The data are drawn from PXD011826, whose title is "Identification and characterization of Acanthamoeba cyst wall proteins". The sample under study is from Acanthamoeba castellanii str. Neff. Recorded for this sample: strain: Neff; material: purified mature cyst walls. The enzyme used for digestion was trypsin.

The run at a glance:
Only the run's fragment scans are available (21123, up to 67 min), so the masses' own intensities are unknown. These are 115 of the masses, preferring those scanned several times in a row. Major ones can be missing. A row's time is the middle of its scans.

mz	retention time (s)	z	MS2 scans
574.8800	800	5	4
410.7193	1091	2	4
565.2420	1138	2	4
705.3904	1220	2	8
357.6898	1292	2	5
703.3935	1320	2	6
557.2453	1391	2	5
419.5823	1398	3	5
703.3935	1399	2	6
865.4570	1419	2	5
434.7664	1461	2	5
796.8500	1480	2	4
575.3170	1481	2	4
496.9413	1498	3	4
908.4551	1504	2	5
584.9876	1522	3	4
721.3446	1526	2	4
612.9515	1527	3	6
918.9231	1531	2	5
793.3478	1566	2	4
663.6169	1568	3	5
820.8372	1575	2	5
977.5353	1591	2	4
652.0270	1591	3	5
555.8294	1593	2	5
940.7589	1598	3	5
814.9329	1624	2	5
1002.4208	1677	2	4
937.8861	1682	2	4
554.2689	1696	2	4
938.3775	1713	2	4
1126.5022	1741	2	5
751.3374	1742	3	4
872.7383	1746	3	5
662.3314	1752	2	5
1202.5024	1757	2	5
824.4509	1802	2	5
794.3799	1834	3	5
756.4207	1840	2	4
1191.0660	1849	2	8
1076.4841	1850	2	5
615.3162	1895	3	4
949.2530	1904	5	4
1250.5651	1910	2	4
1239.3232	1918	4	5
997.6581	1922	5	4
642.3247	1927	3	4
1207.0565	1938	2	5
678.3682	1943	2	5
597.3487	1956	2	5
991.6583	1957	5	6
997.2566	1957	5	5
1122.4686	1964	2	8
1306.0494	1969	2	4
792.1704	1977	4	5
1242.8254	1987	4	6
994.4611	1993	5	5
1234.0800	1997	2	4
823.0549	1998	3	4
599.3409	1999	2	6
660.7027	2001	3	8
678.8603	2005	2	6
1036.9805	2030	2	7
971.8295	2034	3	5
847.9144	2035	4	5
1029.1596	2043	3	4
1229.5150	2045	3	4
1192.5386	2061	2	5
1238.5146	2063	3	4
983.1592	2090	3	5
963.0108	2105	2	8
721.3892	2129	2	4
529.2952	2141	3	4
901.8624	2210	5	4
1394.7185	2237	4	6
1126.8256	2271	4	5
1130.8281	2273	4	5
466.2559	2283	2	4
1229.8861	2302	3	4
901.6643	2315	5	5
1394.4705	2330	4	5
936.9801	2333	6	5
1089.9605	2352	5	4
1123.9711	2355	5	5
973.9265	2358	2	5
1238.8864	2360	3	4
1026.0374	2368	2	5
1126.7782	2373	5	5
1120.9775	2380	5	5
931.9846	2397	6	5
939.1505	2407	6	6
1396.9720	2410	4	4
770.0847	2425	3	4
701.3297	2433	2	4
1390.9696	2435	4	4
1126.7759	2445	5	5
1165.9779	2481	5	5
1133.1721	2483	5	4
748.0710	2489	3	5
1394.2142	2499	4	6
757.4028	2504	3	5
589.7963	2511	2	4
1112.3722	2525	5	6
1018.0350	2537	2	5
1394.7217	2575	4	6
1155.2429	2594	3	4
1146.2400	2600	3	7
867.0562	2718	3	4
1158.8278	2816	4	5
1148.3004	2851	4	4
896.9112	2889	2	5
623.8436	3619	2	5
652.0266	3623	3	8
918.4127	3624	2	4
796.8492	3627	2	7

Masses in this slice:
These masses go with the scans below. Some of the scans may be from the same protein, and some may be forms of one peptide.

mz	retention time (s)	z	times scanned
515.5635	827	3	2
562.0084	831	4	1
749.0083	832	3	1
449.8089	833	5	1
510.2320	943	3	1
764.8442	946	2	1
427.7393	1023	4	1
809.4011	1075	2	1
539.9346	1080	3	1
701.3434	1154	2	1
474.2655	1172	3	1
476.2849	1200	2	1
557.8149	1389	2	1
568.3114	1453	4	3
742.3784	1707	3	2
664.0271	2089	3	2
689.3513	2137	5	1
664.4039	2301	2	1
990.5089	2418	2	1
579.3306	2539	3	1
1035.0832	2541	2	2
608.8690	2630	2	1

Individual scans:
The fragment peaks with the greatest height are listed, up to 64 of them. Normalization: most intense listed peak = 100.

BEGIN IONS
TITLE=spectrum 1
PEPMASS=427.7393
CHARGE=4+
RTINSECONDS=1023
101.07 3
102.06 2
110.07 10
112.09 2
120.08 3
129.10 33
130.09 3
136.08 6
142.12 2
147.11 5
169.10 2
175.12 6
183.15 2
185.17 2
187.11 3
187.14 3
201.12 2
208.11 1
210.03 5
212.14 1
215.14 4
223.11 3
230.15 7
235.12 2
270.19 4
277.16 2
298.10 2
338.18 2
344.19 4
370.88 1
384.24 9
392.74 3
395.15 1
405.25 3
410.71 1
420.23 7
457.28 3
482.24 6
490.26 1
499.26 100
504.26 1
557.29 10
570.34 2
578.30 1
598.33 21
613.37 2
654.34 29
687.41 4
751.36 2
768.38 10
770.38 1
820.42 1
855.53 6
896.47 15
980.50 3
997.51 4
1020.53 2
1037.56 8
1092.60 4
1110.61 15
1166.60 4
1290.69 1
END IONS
Sequence: QQKNVITVSDYLATK
Confidence: very likely, 90%
Source protein: FCP1 homology domain-containing protein (ACA1_263820, L8H1X6)
Peak assignments:
| m/z | ion |
|---|---|
| 147.11 | y1+ |
| 896.47 | y8+ |
| 997.51 | y9+ |
| 1110.61 | y10+ |
| 499.26 | b4+ |
| 598.33 | b5+ |
| 129.10 | y1-H2O+ |
| 130.09 | y1-NH3+ |
| 230.15 | y2-H2O+ |
| 980.50 | y9-NH3+ |
| 490.26 | y9-H2O++ |
| 1092.60 | y10-H2O+ |
| 482.24 | b4-NH3+ |
| 101.07 | a1+ |
| 570.34 | a5+ |
| 169.10 | internal-VS-H2O |
| 187.11 | internal-VS |
| 187.14 | internal-IT-CO |
| 201.12 | internal-TV |
| 215.14 | internal-IT |
| 136.08 | immonium Y |

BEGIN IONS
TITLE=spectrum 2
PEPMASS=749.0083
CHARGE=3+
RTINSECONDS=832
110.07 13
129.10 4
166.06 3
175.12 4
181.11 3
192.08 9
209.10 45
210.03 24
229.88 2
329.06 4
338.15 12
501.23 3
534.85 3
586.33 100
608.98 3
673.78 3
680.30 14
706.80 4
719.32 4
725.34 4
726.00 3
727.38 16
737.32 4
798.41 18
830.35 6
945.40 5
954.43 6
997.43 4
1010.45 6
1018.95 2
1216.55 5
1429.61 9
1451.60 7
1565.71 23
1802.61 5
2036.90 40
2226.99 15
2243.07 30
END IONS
Sequence: AHEENVPDHSETTPDPGKER
Confidence: very likely, 90%
Source protein: Uncharacterized protein (ACA1_238620, L8GJV5)
Peak assignments:
| m/z | ion |
|---|---|
| 175.12 | y1+ |
| 586.33 | y5+ |
| 798.41 | y7+ |
| 1216.55 | y11+ |
| 1565.71 | y14+ |
| 954.43 | y17++ |
| 2036.90 | y18+ |
| 1018.95 | y18++ |
| 209.10 | b2+ |
| 338.15 | b3+ |
| 680.30 | b6+ |
| 673.78 | b12++ |
| 830.35 | b15++ |
| 1010.45 | y18-NH3++ |
| 1429.61 | b13-H2O+ |
| 181.11 | a2+ |
| 110.07 | immonium H |

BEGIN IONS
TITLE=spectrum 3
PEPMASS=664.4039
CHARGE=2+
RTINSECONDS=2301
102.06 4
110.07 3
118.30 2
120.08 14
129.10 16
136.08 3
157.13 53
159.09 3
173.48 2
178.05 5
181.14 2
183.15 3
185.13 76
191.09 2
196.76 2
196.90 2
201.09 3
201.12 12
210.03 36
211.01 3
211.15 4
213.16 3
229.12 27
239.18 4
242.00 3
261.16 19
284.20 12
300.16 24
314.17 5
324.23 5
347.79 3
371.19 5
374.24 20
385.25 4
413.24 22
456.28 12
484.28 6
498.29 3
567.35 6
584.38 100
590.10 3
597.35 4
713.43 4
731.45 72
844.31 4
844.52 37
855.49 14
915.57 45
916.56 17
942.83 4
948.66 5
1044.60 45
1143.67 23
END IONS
Sequence: AIVEALFPILNK
Confidence: near certain, 99%
Source protein: Inositol-1-monophosphatase (ACA1_065900, L8GWY8)
Peak assignments:
| m/z | ion |
|---|---|
| 261.16 | y2+ |
| 374.24 | y3+ |
| 584.38 | y5+ |
| 731.45 | y6+ |
| 844.52 | y7+ |
| 915.57 | y8+ |
| 1143.67 | y10+ |
| 185.13 | b2+ |
| 284.20 | b3+ |
| 413.24 | b4+ |
| 484.28 | b5+ |
| 129.10 | y1-H2O+ |
| 567.35 | y5-NH3+ |
| 157.13 | a2+ |
| 385.25 | a4+ |
| 456.28 | a5+ |
| 183.15 | internal-PI-CO |
| 201.09 | internal-EA |
| 201.12 | internal-VE-CO |
| 211.15 | internal-PI |
| 213.16 | internal-IV |
| 229.12 | internal-VE |
| 300.16 | internal-VEA |
| 314.17 | internal-EAL |
| 324.23 | internal-PIL |
| 102.06 | immonium E |
| 120.08 | immonium F |

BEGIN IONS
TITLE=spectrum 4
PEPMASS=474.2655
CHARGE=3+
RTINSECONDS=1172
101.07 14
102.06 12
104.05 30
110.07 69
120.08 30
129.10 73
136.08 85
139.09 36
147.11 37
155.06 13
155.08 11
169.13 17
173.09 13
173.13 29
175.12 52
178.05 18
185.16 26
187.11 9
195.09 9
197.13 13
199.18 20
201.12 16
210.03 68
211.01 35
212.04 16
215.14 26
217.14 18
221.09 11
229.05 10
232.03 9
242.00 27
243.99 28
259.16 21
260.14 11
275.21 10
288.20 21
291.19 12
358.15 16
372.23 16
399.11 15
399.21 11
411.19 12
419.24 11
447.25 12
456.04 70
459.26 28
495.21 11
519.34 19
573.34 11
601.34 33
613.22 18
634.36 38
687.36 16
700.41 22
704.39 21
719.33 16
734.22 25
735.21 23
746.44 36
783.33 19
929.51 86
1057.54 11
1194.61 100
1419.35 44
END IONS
Sequence: LLHGYHVQINAR
Confidence: near certain, 99%
Source protein: Coactosin (ACA1_055050, L8H5H2)
Peak assignments:
| m/z | ion |
|---|---|
| 175.12 | y1+ |
| 601.34 | y5+ |
| 700.41 | y6+ |
| 419.24 | y7++ |
| 1057.54 | y9+ |
| 1194.61 | y10+ |
| 199.18 | a2+ |
| 358.15 | internal-HGY |
| 495.21 | internal-HGYH |
| 101.07 | immonium Q |
| 110.07 | immonium H |
| 136.08 | immonium Y |

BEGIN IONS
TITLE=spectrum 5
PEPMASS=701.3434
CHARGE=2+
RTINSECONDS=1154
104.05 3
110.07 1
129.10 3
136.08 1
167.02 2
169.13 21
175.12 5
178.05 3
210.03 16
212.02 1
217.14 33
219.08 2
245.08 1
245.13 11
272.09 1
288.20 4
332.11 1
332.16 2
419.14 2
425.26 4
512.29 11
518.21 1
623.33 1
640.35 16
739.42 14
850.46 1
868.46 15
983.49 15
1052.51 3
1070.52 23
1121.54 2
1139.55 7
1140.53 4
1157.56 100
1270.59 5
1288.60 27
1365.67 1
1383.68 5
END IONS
Sequence: IMSSDEVQSHLR
Confidence: likely, 75%
Peak assignments:
| m/z | ion |
|---|---|
| 175.12 | y1+ |
| 288.20 | y2+ |
| 425.26 | y3+ |
| 512.29 | y4+ |
| 640.35 | y5+ |
| 739.42 | y6+ |
| 868.46 | y7+ |
| 983.49 | y8+ |
| 1070.52 | y9+ |
| 1157.56 | y10+ |
| 1288.60 | y11+ |
| 245.13 | b2+ |
| 332.16 | b3+ |
| 623.33 | y5-NH3+ |
| 850.46 | y7-H2O+ |
| 1052.51 | y9-H2O+ |
| 1139.55 | y10-H2O+ |
| 1140.53 | y10-NH3+ |
| 1270.59 | y11-H2O+ |
| 217.14 | a2+ |
| 219.08 | internal-MS |
| 245.08 | internal-DE |
| 332.11 | internal-SDE |
| 419.14 | internal-SSDE |
| 104.05 | immonium M |
| 110.07 | immonium H |

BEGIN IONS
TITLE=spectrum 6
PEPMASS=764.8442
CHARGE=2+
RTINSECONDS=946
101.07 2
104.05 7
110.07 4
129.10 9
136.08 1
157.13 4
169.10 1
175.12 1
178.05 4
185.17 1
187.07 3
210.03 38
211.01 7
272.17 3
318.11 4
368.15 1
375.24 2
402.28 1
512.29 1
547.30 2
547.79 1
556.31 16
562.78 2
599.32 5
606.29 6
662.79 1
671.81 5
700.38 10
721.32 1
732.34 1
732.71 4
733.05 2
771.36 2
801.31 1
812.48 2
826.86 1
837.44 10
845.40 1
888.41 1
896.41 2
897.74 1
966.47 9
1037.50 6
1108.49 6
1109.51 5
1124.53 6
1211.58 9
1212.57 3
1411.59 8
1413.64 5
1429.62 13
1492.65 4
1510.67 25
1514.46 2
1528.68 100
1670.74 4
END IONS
Sequence: DAMSSAEHTSHTRV
Confidence: near certain, 99%
Source protein: Uncharacterized protein (ACA1_238620, L8GJV5)
Peak assignments:
| m/z | ion |
|---|---|
| 375.24 | y3+ |
| 512.29 | y4+ |
| 599.32 | y5+ |
| 700.38 | y6+ |
| 837.44 | y7+ |
| 966.47 | y8+ |
| 1037.50 | y9+ |
| 1124.53 | y10+ |
| 562.78 | y10++ |
| 1211.58 | y11+ |
| 606.29 | y11++ |
| 671.81 | y12++ |
| 1413.64 | y13+ |
| 187.07 | b2+ |
| 318.11 | b3+ |
| 1411.59 | b13+ |
| 1528.68 | prec+ |
| 104.05 | immonium M |
| 110.07 | immonium H |

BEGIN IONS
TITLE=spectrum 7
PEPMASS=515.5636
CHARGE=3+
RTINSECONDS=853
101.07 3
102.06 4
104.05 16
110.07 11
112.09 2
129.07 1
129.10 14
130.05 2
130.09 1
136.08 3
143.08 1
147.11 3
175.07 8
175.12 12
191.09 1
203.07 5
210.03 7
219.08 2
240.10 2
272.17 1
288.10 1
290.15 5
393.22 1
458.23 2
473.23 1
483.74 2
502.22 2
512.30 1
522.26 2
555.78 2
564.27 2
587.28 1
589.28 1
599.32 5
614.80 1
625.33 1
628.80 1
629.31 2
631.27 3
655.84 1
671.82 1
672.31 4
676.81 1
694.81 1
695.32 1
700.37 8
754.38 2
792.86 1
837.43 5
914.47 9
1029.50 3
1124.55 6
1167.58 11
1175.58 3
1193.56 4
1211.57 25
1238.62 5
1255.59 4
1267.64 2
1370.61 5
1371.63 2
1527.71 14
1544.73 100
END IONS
Relative to scan 6, the neutral mass is about 16.00 Da heavier. Shared peaks include that scan's y4+, y5+, y6+, y7+, y10+ and y11+.
Sequence: DAM(ox)SSAEHTSHTRV
Confidence: near certain, 99%
Source protein: Uncharacterized protein (ACA1_238620, L8GJV5)
Peak assignments:
| m/z | ion |
|---|---|
| 512.30 | y4+ |
| 599.32 | y5+ |
| 700.37 | y6+ |
| 837.43 | y7+ |
| 483.74 | y8++ |
| 1124.55 | y10+ |
| 1211.57 | y11+ |
| 1193.56 | y11-H2O+ |
| 102.06 | immonium E |
| 104.05 | immonium M |
| 110.07 | immonium H |
| 112.09 | immonium R-NH3 |

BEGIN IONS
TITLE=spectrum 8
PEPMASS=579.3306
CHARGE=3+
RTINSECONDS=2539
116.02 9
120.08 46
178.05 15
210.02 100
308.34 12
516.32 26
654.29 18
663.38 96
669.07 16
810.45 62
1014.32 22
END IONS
Sequence: no peptide assigned

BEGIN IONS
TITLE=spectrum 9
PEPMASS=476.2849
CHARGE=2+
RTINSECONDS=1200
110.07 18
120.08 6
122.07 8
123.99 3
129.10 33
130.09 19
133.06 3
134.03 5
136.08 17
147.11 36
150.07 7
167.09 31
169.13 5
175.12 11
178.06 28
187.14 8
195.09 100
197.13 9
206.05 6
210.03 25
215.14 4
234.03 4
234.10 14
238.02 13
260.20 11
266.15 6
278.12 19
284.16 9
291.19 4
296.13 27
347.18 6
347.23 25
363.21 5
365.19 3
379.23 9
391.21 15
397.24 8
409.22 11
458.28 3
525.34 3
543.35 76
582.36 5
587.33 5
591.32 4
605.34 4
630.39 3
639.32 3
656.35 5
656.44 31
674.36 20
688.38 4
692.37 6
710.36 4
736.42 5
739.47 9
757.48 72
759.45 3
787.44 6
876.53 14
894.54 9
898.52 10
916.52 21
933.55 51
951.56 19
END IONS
Sequence: GHTLPVSLK
Confidence: near certain, 99%
Source protein: Uncharacterized protein (ACA1_238620, L8GJV5)
Peak assignments:
| m/z | ion |
|---|---|
| 147.11 | y1+ |
| 260.20 | y2+ |
| 347.23 | y3+ |
| 543.35 | y5+ |
| 656.44 | y6+ |
| 757.48 | y7+ |
| 894.54 | y8+ |
| 195.09 | b2+ |
| 296.13 | b3+ |
| 409.22 | b4+ |
| 605.34 | b6+ |
| 692.37 | b7+ |
| 129.10 | y1-H2O+ |
| 130.09 | y1-NH3+ |
| 215.14 | y4-NH3++ |
| 525.34 | y5-H2O+ |
| 739.47 | y7-H2O+ |
| 876.53 | y8-H2O+ |
| 278.12 | b3-H2O+ |
| 391.21 | b4-H2O+ |
| 587.33 | b6-H2O+ |
| 674.36 | b7-H2O+ |
| 787.44 | b8-H2O+ |
| 167.09 | a2+ |
| 951.56 | prec+ |
| 169.13 | internal-PV-CO |
| 197.13 | internal-PV |
| 266.15 | internal-PVS-H2O |
| 284.16 | internal-PVS |
| 397.24 | internal-LPVS |
| 110.07 | immonium H |

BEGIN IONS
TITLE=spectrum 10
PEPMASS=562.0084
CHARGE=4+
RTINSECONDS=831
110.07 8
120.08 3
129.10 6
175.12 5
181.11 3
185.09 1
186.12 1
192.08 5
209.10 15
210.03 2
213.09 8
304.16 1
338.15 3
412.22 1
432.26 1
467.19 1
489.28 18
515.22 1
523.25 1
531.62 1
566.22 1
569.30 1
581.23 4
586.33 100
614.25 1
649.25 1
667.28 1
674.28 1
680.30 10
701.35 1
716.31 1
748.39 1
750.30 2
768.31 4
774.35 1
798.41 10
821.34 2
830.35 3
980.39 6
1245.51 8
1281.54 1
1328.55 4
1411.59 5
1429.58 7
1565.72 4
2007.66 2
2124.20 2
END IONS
The same neutral mass as scan 2, at another charge and at about the same time. Recurring here: that scan's b2+, b3+, b6+, b15++, y1+, y5+, y7+ and y14+.
Sequence: AHEENVPDHSETTPDPGKER
Confidence: near certain, 99%
Source protein: Uncharacterized protein (ACA1_238620, L8GJV5)
Peak assignments:
| m/z | ion |
|---|---|
| 175.12 | y1+ |
| 304.16 | y2+ |
| 432.26 | y3+ |
| 489.28 | y4+ |
| 586.33 | y5+ |
| 701.35 | y6+ |
| 798.41 | y7+ |
| 1565.72 | y14+ |
| 209.10 | b2+ |
| 338.15 | b3+ |
| 467.19 | b4+ |
| 581.23 | b5+ |
| 680.30 | b6+ |
| 515.22 | b9++ |
| 1245.51 | b11+ |
| 830.35 | b15++ |
| 569.30 | y5-NH3+ |
| 774.35 | y14-H2O++ |
| 614.25 | b11-H2O++ |
| 1328.55 | b12-H2O+ |
| 821.34 | b15-H2O++ |
| 181.11 | a2+ |
| 185.09 | internal-PD-CO |
| 186.12 | internal-GK |
| 213.09 | internal-PD |
| 412.22 | internal-PGKE |
| 110.07 | immonium H |

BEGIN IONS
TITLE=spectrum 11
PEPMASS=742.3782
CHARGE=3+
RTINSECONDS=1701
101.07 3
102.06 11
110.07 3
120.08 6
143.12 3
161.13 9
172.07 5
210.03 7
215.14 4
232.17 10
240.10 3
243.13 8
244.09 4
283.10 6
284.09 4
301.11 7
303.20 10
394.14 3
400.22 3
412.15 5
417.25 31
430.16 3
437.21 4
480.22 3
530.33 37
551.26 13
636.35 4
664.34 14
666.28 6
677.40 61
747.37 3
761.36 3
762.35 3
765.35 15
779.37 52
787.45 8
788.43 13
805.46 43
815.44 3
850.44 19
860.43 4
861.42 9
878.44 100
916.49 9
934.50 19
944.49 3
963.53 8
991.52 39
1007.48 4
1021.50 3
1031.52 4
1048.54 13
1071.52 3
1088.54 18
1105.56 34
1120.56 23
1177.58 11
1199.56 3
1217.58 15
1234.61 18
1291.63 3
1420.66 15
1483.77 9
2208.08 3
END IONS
Sequence: no peptide assigned

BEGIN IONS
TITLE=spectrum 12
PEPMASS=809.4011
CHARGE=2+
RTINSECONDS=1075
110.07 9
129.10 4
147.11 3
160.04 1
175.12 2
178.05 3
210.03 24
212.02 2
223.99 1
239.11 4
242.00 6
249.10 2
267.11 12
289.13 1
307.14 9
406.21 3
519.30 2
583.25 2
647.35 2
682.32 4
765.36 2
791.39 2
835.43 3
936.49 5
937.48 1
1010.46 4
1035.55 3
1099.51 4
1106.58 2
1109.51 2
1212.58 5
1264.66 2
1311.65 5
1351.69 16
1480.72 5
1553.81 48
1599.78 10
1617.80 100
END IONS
Sequence: HESGTAVTSTGALVC(cam)K
Confidence: near certain, 99%
Source protein: Phosphoenolpyruvate carboxykinase (ACA1_230800, L8HAE1)
Peak assignments:
| m/z | ion |
|---|---|
| 147.11 | y1+ |
| 307.14 | y2+ |
| 406.21 | y3+ |
| 519.30 | y4+ |
| 647.35 | y6+ |
| 835.43 | y8+ |
| 936.49 | y9+ |
| 1035.55 | y10+ |
| 1106.58 | y11+ |
| 1264.66 | y13+ |
| 1351.69 | y14+ |
| 1480.72 | y15+ |
| 267.11 | b2+ |
| 583.25 | b6+ |
| 682.32 | b7+ |
| 1099.51 | b12+ |
| 1212.58 | b13+ |
| 1311.65 | b14+ |
| 129.10 | y1-H2O+ |
| 289.13 | y2-H2O+ |
| 249.10 | b2-H2O+ |
| 765.36 | b8-H2O+ |
| 1010.46 | b11-H2O+ |
| 239.11 | a2+ |
| 1617.80 | prec+ |
| 110.07 | immonium H |

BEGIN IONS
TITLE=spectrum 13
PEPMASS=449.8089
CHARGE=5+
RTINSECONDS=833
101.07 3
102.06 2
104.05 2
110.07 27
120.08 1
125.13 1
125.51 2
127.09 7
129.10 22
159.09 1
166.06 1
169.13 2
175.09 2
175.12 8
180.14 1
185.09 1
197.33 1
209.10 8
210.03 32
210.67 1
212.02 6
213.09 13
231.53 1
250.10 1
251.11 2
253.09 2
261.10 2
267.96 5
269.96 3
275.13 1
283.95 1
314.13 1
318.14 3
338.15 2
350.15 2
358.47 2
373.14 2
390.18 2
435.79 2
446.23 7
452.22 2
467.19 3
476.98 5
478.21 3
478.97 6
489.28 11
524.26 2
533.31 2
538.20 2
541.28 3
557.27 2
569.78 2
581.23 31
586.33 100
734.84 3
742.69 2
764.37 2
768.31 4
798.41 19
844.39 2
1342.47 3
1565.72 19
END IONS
The same neutral mass as scan 10, in a different charge state and at about the same time. The peaks in common include that scan's b3+, b4+, b5+, y1+, y4+, y5+, y7+ and y14+.
Sequence: AHEENVPDHSETTPDPGKER
Confidence: near certain, 99%
Source protein: Uncharacterized protein (ACA1_238620, L8GJV5)
Peak assignments:
| m/z | ion |
|---|---|
| 175.12 | y1+ |
| 489.28 | y4+ |
| 586.33 | y5+ |
| 798.41 | y7+ |
| 734.84 | y13++ |
| 1565.72 | y14+ |
| 209.10 | b2+ |
| 338.15 | b3+ |
| 467.19 | b4+ |
| 581.23 | b5+ |
| 185.09 | internal-PD-CO |
| 213.09 | internal-PD |
| 253.09 | internal-DH |
| 314.13 | internal-TPD |
| 350.15 | internal-PDH |
| 373.14 | internal-EEN |
| 102.06 | immonium E |
| 110.07 | immonium H |

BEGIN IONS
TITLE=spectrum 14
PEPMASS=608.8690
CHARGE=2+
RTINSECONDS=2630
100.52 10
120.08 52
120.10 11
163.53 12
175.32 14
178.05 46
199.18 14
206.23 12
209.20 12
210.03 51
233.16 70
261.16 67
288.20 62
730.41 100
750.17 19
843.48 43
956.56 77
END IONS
Sequence: FLLLDVLDLR
Confidence: very likely, 90%
Source protein: Eukaryotic translation initiation factor 4 gamma 2 (ACA1_053280, L8H653)
Peak assignments:
| m/z | ion |
|---|---|
| 288.20 | y2+ |
| 730.41 | y6+ |
| 843.48 | y7+ |
| 956.56 | y8+ |
| 261.16 | b2+ |
| 233.16 | a2+ |
| 120.08 | immonium F |

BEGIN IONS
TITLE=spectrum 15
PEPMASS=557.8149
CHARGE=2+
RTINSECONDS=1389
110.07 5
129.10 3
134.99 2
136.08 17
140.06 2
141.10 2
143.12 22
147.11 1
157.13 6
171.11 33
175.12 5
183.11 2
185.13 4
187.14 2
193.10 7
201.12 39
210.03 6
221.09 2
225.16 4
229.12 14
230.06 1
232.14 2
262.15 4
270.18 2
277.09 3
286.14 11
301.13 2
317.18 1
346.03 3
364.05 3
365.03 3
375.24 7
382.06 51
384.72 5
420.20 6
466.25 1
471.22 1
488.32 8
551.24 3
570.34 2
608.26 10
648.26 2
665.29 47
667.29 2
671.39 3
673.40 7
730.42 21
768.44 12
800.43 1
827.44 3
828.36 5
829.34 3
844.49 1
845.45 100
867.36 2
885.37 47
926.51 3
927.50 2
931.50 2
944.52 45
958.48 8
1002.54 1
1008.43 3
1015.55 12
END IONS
Sequence: not identified
Seems to contain ions of: DLGYGGMGMGR, charge 2, m/z 557.24; its peaks: y1+ 175.12, b2+ 229.12, y2+ 232.14, b3+ 286.14, y4+ 420.20, y5+ 551.24, y6+ 608.26, y7+ 665.29, y9+ 885.37

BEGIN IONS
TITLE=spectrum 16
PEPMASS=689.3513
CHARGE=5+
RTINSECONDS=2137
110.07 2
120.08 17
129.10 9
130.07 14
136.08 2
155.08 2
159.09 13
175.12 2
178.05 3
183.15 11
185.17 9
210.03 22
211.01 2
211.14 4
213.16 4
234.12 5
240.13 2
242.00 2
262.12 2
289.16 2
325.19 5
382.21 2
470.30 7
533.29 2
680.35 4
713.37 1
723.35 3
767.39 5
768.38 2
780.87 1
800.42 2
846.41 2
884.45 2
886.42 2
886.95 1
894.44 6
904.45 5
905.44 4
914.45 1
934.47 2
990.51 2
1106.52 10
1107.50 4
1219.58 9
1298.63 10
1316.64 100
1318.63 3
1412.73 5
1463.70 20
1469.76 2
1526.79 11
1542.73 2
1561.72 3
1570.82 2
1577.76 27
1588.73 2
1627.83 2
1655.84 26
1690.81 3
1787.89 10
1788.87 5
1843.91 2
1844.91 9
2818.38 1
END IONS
Sequence: IVKEPTSEKDVWWGPINFPLSDHSFMINR
Confidence: near certain, 99%
Source protein: Phosphoenolpyruvate carboxykinase (ACA1_230800, L8HAE1)
Peak assignments:
| m/z | ion |
|---|---|
| 175.12 | y1+ |
| 289.16 | y2+ |
| 533.29 | y4+ |
| 680.35 | y5+ |
| 767.39 | y6+ |
| 904.45 | y7+ |
| 1106.52 | y9+ |
| 1219.58 | y10+ |
| 1316.64 | y11+ |
| 1463.70 | y12+ |
| 1577.76 | y13+ |
| 1690.81 | y14+ |
| 1787.89 | y15+ |
| 894.44 | y15++ |
| 1844.91 | y16+ |
| 213.16 | b2+ |
| 470.30 | b4+ |
| 1412.73 | b12+ |
| 1655.84 | b14+ |
| 990.51 | b17++ |
| 886.42 | y7-H2O+ |
| 1298.63 | y11-H2O+ |
| 723.35 | y12-H2O++ |
| 780.87 | y13-NH3++ |
| 914.45 | y16-NH3++ |
| 1542.73 | y26-H2O++ |
| 185.17 | a2+ |
| 155.08 | internal-GP |
| 183.15 | internal-PI-CO |
| 211.14 | internal-PI |
| 234.12 | internal-NF-CO |
| 262.12 | internal-NF |
| 325.19 | internal-PIN |
| 382.21 | internal-GPIN |
| 110.07 | immonium H |
| 120.08 | immonium F |
| 159.09 | immonium W |

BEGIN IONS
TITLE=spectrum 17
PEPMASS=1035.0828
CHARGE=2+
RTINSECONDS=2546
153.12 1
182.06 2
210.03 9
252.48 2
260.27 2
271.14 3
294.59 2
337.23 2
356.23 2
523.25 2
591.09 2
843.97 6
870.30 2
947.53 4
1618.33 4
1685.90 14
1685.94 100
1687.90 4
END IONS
Sequence: AAAGLPPLGFLNPILYQASR
Confidence: toss-up, 60%
Source protein: Prokumamolisin, activation domain containing protein (ACA1_154200, L8GZY7), if the peptide is right
Peak assignments:
| m/z | ion |
|---|---|
| 947.53 | y8+ |
| 1685.94 | y15+ |
| 271.14 | b4+ |

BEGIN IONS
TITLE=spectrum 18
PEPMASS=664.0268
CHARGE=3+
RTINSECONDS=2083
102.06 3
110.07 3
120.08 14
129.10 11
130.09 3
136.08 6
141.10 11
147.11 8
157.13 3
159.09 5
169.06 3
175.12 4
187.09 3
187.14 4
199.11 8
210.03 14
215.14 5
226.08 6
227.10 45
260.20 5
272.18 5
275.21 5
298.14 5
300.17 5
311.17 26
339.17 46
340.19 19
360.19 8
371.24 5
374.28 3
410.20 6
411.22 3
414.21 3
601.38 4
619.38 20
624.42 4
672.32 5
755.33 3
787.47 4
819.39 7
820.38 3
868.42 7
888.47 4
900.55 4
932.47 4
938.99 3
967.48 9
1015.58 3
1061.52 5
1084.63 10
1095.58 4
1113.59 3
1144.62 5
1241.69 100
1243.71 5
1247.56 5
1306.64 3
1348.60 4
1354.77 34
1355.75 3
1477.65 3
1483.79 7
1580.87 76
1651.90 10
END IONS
Sequence: LTGDKFGPLSQQMVDLLK
Confidence: likely, 75%
Source protein: Eukaryotic translation initiation factor 4 gamma 2 (ACA1_053280, L8H653), if the peptide is right
Peak assignments:
| m/z | ion |
|---|---|
| 147.11 | y1+ |
| 260.20 | y2+ |
| 187.14 | y3++ |
| 888.47 | y16++ |
| 938.99 | y17++ |
| 215.14 | b2+ |
| 360.19 | b7++ |
| 1144.62 | b11+ |
| 129.10 | y1-H2O+ |
| 130.09 | y1-NH3+ |
| 120.08 | immonium F |

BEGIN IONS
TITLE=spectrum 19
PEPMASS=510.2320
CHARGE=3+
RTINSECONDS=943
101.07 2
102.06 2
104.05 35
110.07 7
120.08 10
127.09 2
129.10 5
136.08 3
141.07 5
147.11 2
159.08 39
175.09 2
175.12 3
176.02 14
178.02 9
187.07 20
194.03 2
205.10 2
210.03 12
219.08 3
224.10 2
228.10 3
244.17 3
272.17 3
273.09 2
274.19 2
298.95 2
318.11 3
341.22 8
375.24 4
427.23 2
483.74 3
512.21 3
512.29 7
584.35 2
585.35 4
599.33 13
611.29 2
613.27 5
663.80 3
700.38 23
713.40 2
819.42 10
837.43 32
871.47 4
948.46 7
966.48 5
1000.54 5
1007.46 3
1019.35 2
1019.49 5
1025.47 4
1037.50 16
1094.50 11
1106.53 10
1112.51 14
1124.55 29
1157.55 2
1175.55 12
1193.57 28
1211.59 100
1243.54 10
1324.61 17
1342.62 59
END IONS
Same neutral mass as scan 6, at another charge and at about the same time. Recurring here: that scan's y4+, y5+, y6+, y7+, y8+, y9+, y10+ and y11+.
Sequence: DAMSSAEHTSHTRV
Confidence: near certain, 99%
Source protein: Uncharacterized protein (ACA1_238620, L8GJV5)
Peak assignments:
| m/z | ion |
|---|---|
| 274.19 | y2+ |
| 375.24 | y3+ |
| 512.29 | y4+ |
| 599.33 | y5+ |
| 700.38 | y6+ |
| 837.43 | y7+ |
| 966.48 | y8+ |
| 483.74 | y8++ |
| 1037.50 | y9+ |
| 1124.55 | y10+ |
| 1211.59 | y11+ |
| 1342.62 | y12+ |
| 187.07 | b2+ |
| 318.11 | b3+ |
| 819.42 | y7-H2O+ |
| 948.46 | y8-H2O+ |
| 1106.53 | y10-H2O+ |
| 1193.57 | y11-H2O+ |
| 1324.61 | y12-H2O+ |
| 159.08 | a2+ |
| 219.08 | internal-MS |
| 102.06 | immonium E |
| 104.05 | immonium M |
| 110.07 | immonium H |

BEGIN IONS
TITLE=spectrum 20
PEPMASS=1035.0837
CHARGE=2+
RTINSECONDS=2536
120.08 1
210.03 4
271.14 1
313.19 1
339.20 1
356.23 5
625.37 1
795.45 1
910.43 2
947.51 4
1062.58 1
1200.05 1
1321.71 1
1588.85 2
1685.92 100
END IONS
Sequence: AAAGLPPLGFLNPILYQASR
Confidence: toss-up, 60%
Source protein: Prokumamolisin, activation domain containing protein (ACA1_154200, L8GZY7), if the peptide is right
Peak assignments:
| m/z | ion |
|---|---|
| 947.51 | y8+ |
| 1321.71 | y11+ |
| 1685.92 | y15+ |
| 271.14 | b4+ |
| 313.19 | internal-AAGL |
| 339.20 | internal-AGLP |
| 625.37 | internal-PPLGFL |
| 120.08 | immonium F |

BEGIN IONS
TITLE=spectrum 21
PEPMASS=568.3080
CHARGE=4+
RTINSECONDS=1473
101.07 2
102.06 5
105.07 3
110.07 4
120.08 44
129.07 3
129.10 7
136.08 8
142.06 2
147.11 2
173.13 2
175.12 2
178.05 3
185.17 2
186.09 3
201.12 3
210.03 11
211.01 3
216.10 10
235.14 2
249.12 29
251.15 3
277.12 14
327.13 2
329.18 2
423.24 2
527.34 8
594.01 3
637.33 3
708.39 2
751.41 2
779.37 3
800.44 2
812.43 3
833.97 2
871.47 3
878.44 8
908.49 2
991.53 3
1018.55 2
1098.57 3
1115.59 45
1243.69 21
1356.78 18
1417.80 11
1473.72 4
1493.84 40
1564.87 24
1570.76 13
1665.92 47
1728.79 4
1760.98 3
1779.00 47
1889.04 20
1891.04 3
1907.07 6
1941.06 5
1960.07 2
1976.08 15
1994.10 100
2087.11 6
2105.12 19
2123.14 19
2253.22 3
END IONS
Sequence: FESQLTAHLKPFASGEVRPR
Confidence: near certain, 99%
Source protein: Phosphoenolpyruvate carboxykinase (ACA1_230800, L8HAE1)
Peak assignments:
| m/z | ion |
|---|---|
| 175.12 | y1+ |
| 527.34 | y4+ |
| 800.44 | y7+ |
| 871.47 | y8+ |
| 1018.55 | y9+ |
| 1115.59 | y10+ |
| 1243.69 | y11+ |
| 1356.78 | y12+ |
| 1493.84 | y13+ |
| 1564.87 | y14+ |
| 1665.92 | y15+ |
| 1779.00 | y16+ |
| 1907.07 | y17+ |
| 1994.10 | y18+ |
| 2123.14 | y19+ |
| 708.39 | y19+++ |
| 277.12 | b2+ |
| 1098.57 | y10-NH3+ |
| 1760.98 | y16-H2O+ |
| 1889.04 | y17-H2O+ |
| 1976.08 | y18-H2O+ |
| 2105.12 | y19-H2O+ |
| 249.12 | a2+ |
| 216.10 | internal-SQ |
| 251.15 | internal-HL |
| 329.18 | internal-SQL |
| 423.24 | internal-LTAH |
| 101.07 | immonium Q |
| 102.06 | immonium E |
| 110.07 | immonium H |
| 120.08 | immonium F |

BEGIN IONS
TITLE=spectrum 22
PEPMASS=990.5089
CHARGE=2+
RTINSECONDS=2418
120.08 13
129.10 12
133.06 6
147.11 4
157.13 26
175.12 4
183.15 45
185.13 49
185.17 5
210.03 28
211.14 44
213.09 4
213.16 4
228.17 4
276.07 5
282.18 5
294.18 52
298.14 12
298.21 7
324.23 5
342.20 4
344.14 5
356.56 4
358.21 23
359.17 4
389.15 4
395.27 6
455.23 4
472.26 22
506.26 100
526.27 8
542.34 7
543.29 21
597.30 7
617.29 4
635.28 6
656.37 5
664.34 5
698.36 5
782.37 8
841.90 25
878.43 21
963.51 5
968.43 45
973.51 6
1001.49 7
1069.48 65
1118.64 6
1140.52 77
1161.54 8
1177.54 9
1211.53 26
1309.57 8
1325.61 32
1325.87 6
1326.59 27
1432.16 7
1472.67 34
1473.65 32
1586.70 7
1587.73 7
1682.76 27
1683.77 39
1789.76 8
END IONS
Sequence: ALLPLFNAATGEFEPDFK
Confidence: near certain, 99%
Source protein: leucine--tRNA ligase (ACA1_101510, L8GGB5)
Peak assignments:
| m/z | ion |
|---|---|
| 147.11 | y1+ |
| 294.18 | y2+ |
| 506.26 | y4+ |
| 782.37 | y6+ |
| 968.43 | y8+ |
| 1069.48 | y9+ |
| 1140.52 | y10+ |
| 1211.53 | y11+ |
| 1325.61 | y12+ |
| 1472.67 | y13+ |
| 841.90 | y15++ |
| 185.13 | b2+ |
| 298.21 | b3+ |
| 395.27 | b4+ |
| 129.10 | y1-H2O+ |
| 617.29 | y5-H2O+ |
| 157.13 | a2+ |
| 183.15 | internal-LP-CO |
| 211.14 | internal-LP |
| 213.09 | internal-PD |
| 324.23 | internal-LLP |
| 358.21 | internal-PLF |
| 472.26 | internal-PLFN |
| 543.29 | internal-PLFNA |
| 120.08 | immonium F |

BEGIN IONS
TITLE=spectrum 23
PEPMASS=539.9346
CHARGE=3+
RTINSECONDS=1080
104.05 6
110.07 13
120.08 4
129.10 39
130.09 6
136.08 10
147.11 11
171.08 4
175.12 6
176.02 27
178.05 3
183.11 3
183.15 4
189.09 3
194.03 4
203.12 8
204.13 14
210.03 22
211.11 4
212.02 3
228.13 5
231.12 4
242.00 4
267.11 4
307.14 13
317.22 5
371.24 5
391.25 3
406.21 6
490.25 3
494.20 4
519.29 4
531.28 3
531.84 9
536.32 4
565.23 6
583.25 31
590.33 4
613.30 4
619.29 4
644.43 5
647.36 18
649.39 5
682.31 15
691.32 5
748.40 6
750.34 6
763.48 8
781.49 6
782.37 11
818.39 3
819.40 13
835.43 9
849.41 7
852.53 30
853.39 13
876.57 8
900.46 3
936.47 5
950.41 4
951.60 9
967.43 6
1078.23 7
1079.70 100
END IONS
The same neutral mass as scan 12, in a different charge state and at about the same time. Recurring here: that scan's b7+, y1+, y2+, y3+, y4+, y6+, y8+ and y9+.
Sequence: HESGTAVTSTGALVC(cam)K
Confidence: near certain, 99%
Source protein: Phosphoenolpyruvate carboxykinase (ACA1_230800, L8HAE1)
Peak assignments:
| m/z | ion |
|---|---|
| 147.11 | y1+ |
| 307.14 | y2+ |
| 406.21 | y3+ |
| 519.29 | y4+ |
| 590.33 | y5+ |
| 647.36 | y6+ |
| 748.40 | y7+ |
| 835.43 | y8+ |
| 936.47 | y9+ |
| 267.11 | b2+ |
| 583.25 | b6+ |
| 682.31 | b7+ |
| 129.10 | y1-H2O+ |
| 130.09 | y1-NH3+ |
| 818.39 | y8-NH3+ |
| 494.20 | b5-H2O+ |
| 565.23 | b6-H2O+ |
| 110.07 | immonium H |
Looks chimeric with: KVAHTLLLGK, charge 2, m/z 540.35; its peaks: y2+ 204.13, y3+ 317.22, y6+ 644.43, b7+ 763.48, y7+ 781.49, y8+ 852.53, b8+ 876.57, y9+ 951.60

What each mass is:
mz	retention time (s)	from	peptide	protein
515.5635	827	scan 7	DAM(ox)SSAEHTSHTRV	Uncharacterized protein (L8GJV5)
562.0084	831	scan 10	AHEENVPDHSETTPDPGKER	Uncharacterized protein (L8GJV5)
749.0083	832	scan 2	AHEENVPDHSETTPDPGKER	Uncharacterized protein (L8GJV5)
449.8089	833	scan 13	AHEENVPDHSETTPDPGKER	Uncharacterized protein (L8GJV5)
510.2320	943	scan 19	DAMSSAEHTSHTRV	Uncharacterized protein (L8GJV5)
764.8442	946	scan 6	DAMSSAEHTSHTRV	Uncharacterized protein (L8GJV5)
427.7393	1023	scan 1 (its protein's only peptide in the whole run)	QQKNVITVSDYLATK	FCP1 homology domain-containing protein (L8H1X6) (rests on one peptide)
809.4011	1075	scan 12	HESGTAVTSTGALVC(cam)K	Phosphoenolpyruvate carboxykinase (L8HAE1)
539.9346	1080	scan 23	HESGTAVTSTGALVC(cam)K	Phosphoenolpyruvate carboxykinase (L8HAE1)
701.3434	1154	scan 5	IMSSDEVQSHLR (uncertain)	-
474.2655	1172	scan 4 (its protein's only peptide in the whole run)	LLHGYHVQINAR	Coactosin (L8H5H2) (rests on one peptide)
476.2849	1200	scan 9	GHTLPVSLK	Uncharacterized protein (L8GJV5)
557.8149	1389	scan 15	not assigned	-
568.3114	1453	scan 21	FESQLTAHLKPFASGEVRPR	Phosphoenolpyruvate carboxykinase (L8HAE1)
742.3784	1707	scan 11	not assigned	-
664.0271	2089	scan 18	LTGDKFGPLSQQMVDLLK (uncertain)	Eukaryotic translation initiation factor 4 gamma 2 (L8H653), if the peptide is right
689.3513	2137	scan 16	IVKEPTSEKDVWWGPINFPLSDHSFMINR	Phosphoenolpyruvate carboxykinase (L8HAE1)
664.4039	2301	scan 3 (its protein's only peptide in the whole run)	AIVEALFPILNK	Inositol-1-monophosphatase (L8GWY8) (rests on one peptide)
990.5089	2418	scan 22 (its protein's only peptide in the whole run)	ALLPLFNAATGEFEPDFK	leucine--tRNA ligase (L8GGB5) (rests on one peptide)
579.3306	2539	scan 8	not assigned	-
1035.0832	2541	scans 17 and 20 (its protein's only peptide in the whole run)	AAAGLPPLGFLNPILYQASR (uncertain)	Prokumamolisin, activation domain containing protein (L8GZY7), if the peptide is right (rests on one peptide)
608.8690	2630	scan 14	FLLLDVLDLR	Eukaryotic translation initiation factor 4 gamma 2 (L8H653)

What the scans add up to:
- Scans 2, 6, 7, 9, 10, 13 and 19: 3 peptides of Uncharacterized protein (ACA1_238620, L8GJV5). These scans cover residues 56-75, 79-87 and 111-124 of its 124 residues.
- Scans 12, 16, 21 and 23: 3 peptides of Phosphoenolpyruvate carboxykinase (ACA1_230800, L8HAE1). These scans cover residues 14-33, 78-93 and 107-135 of its 359 residues.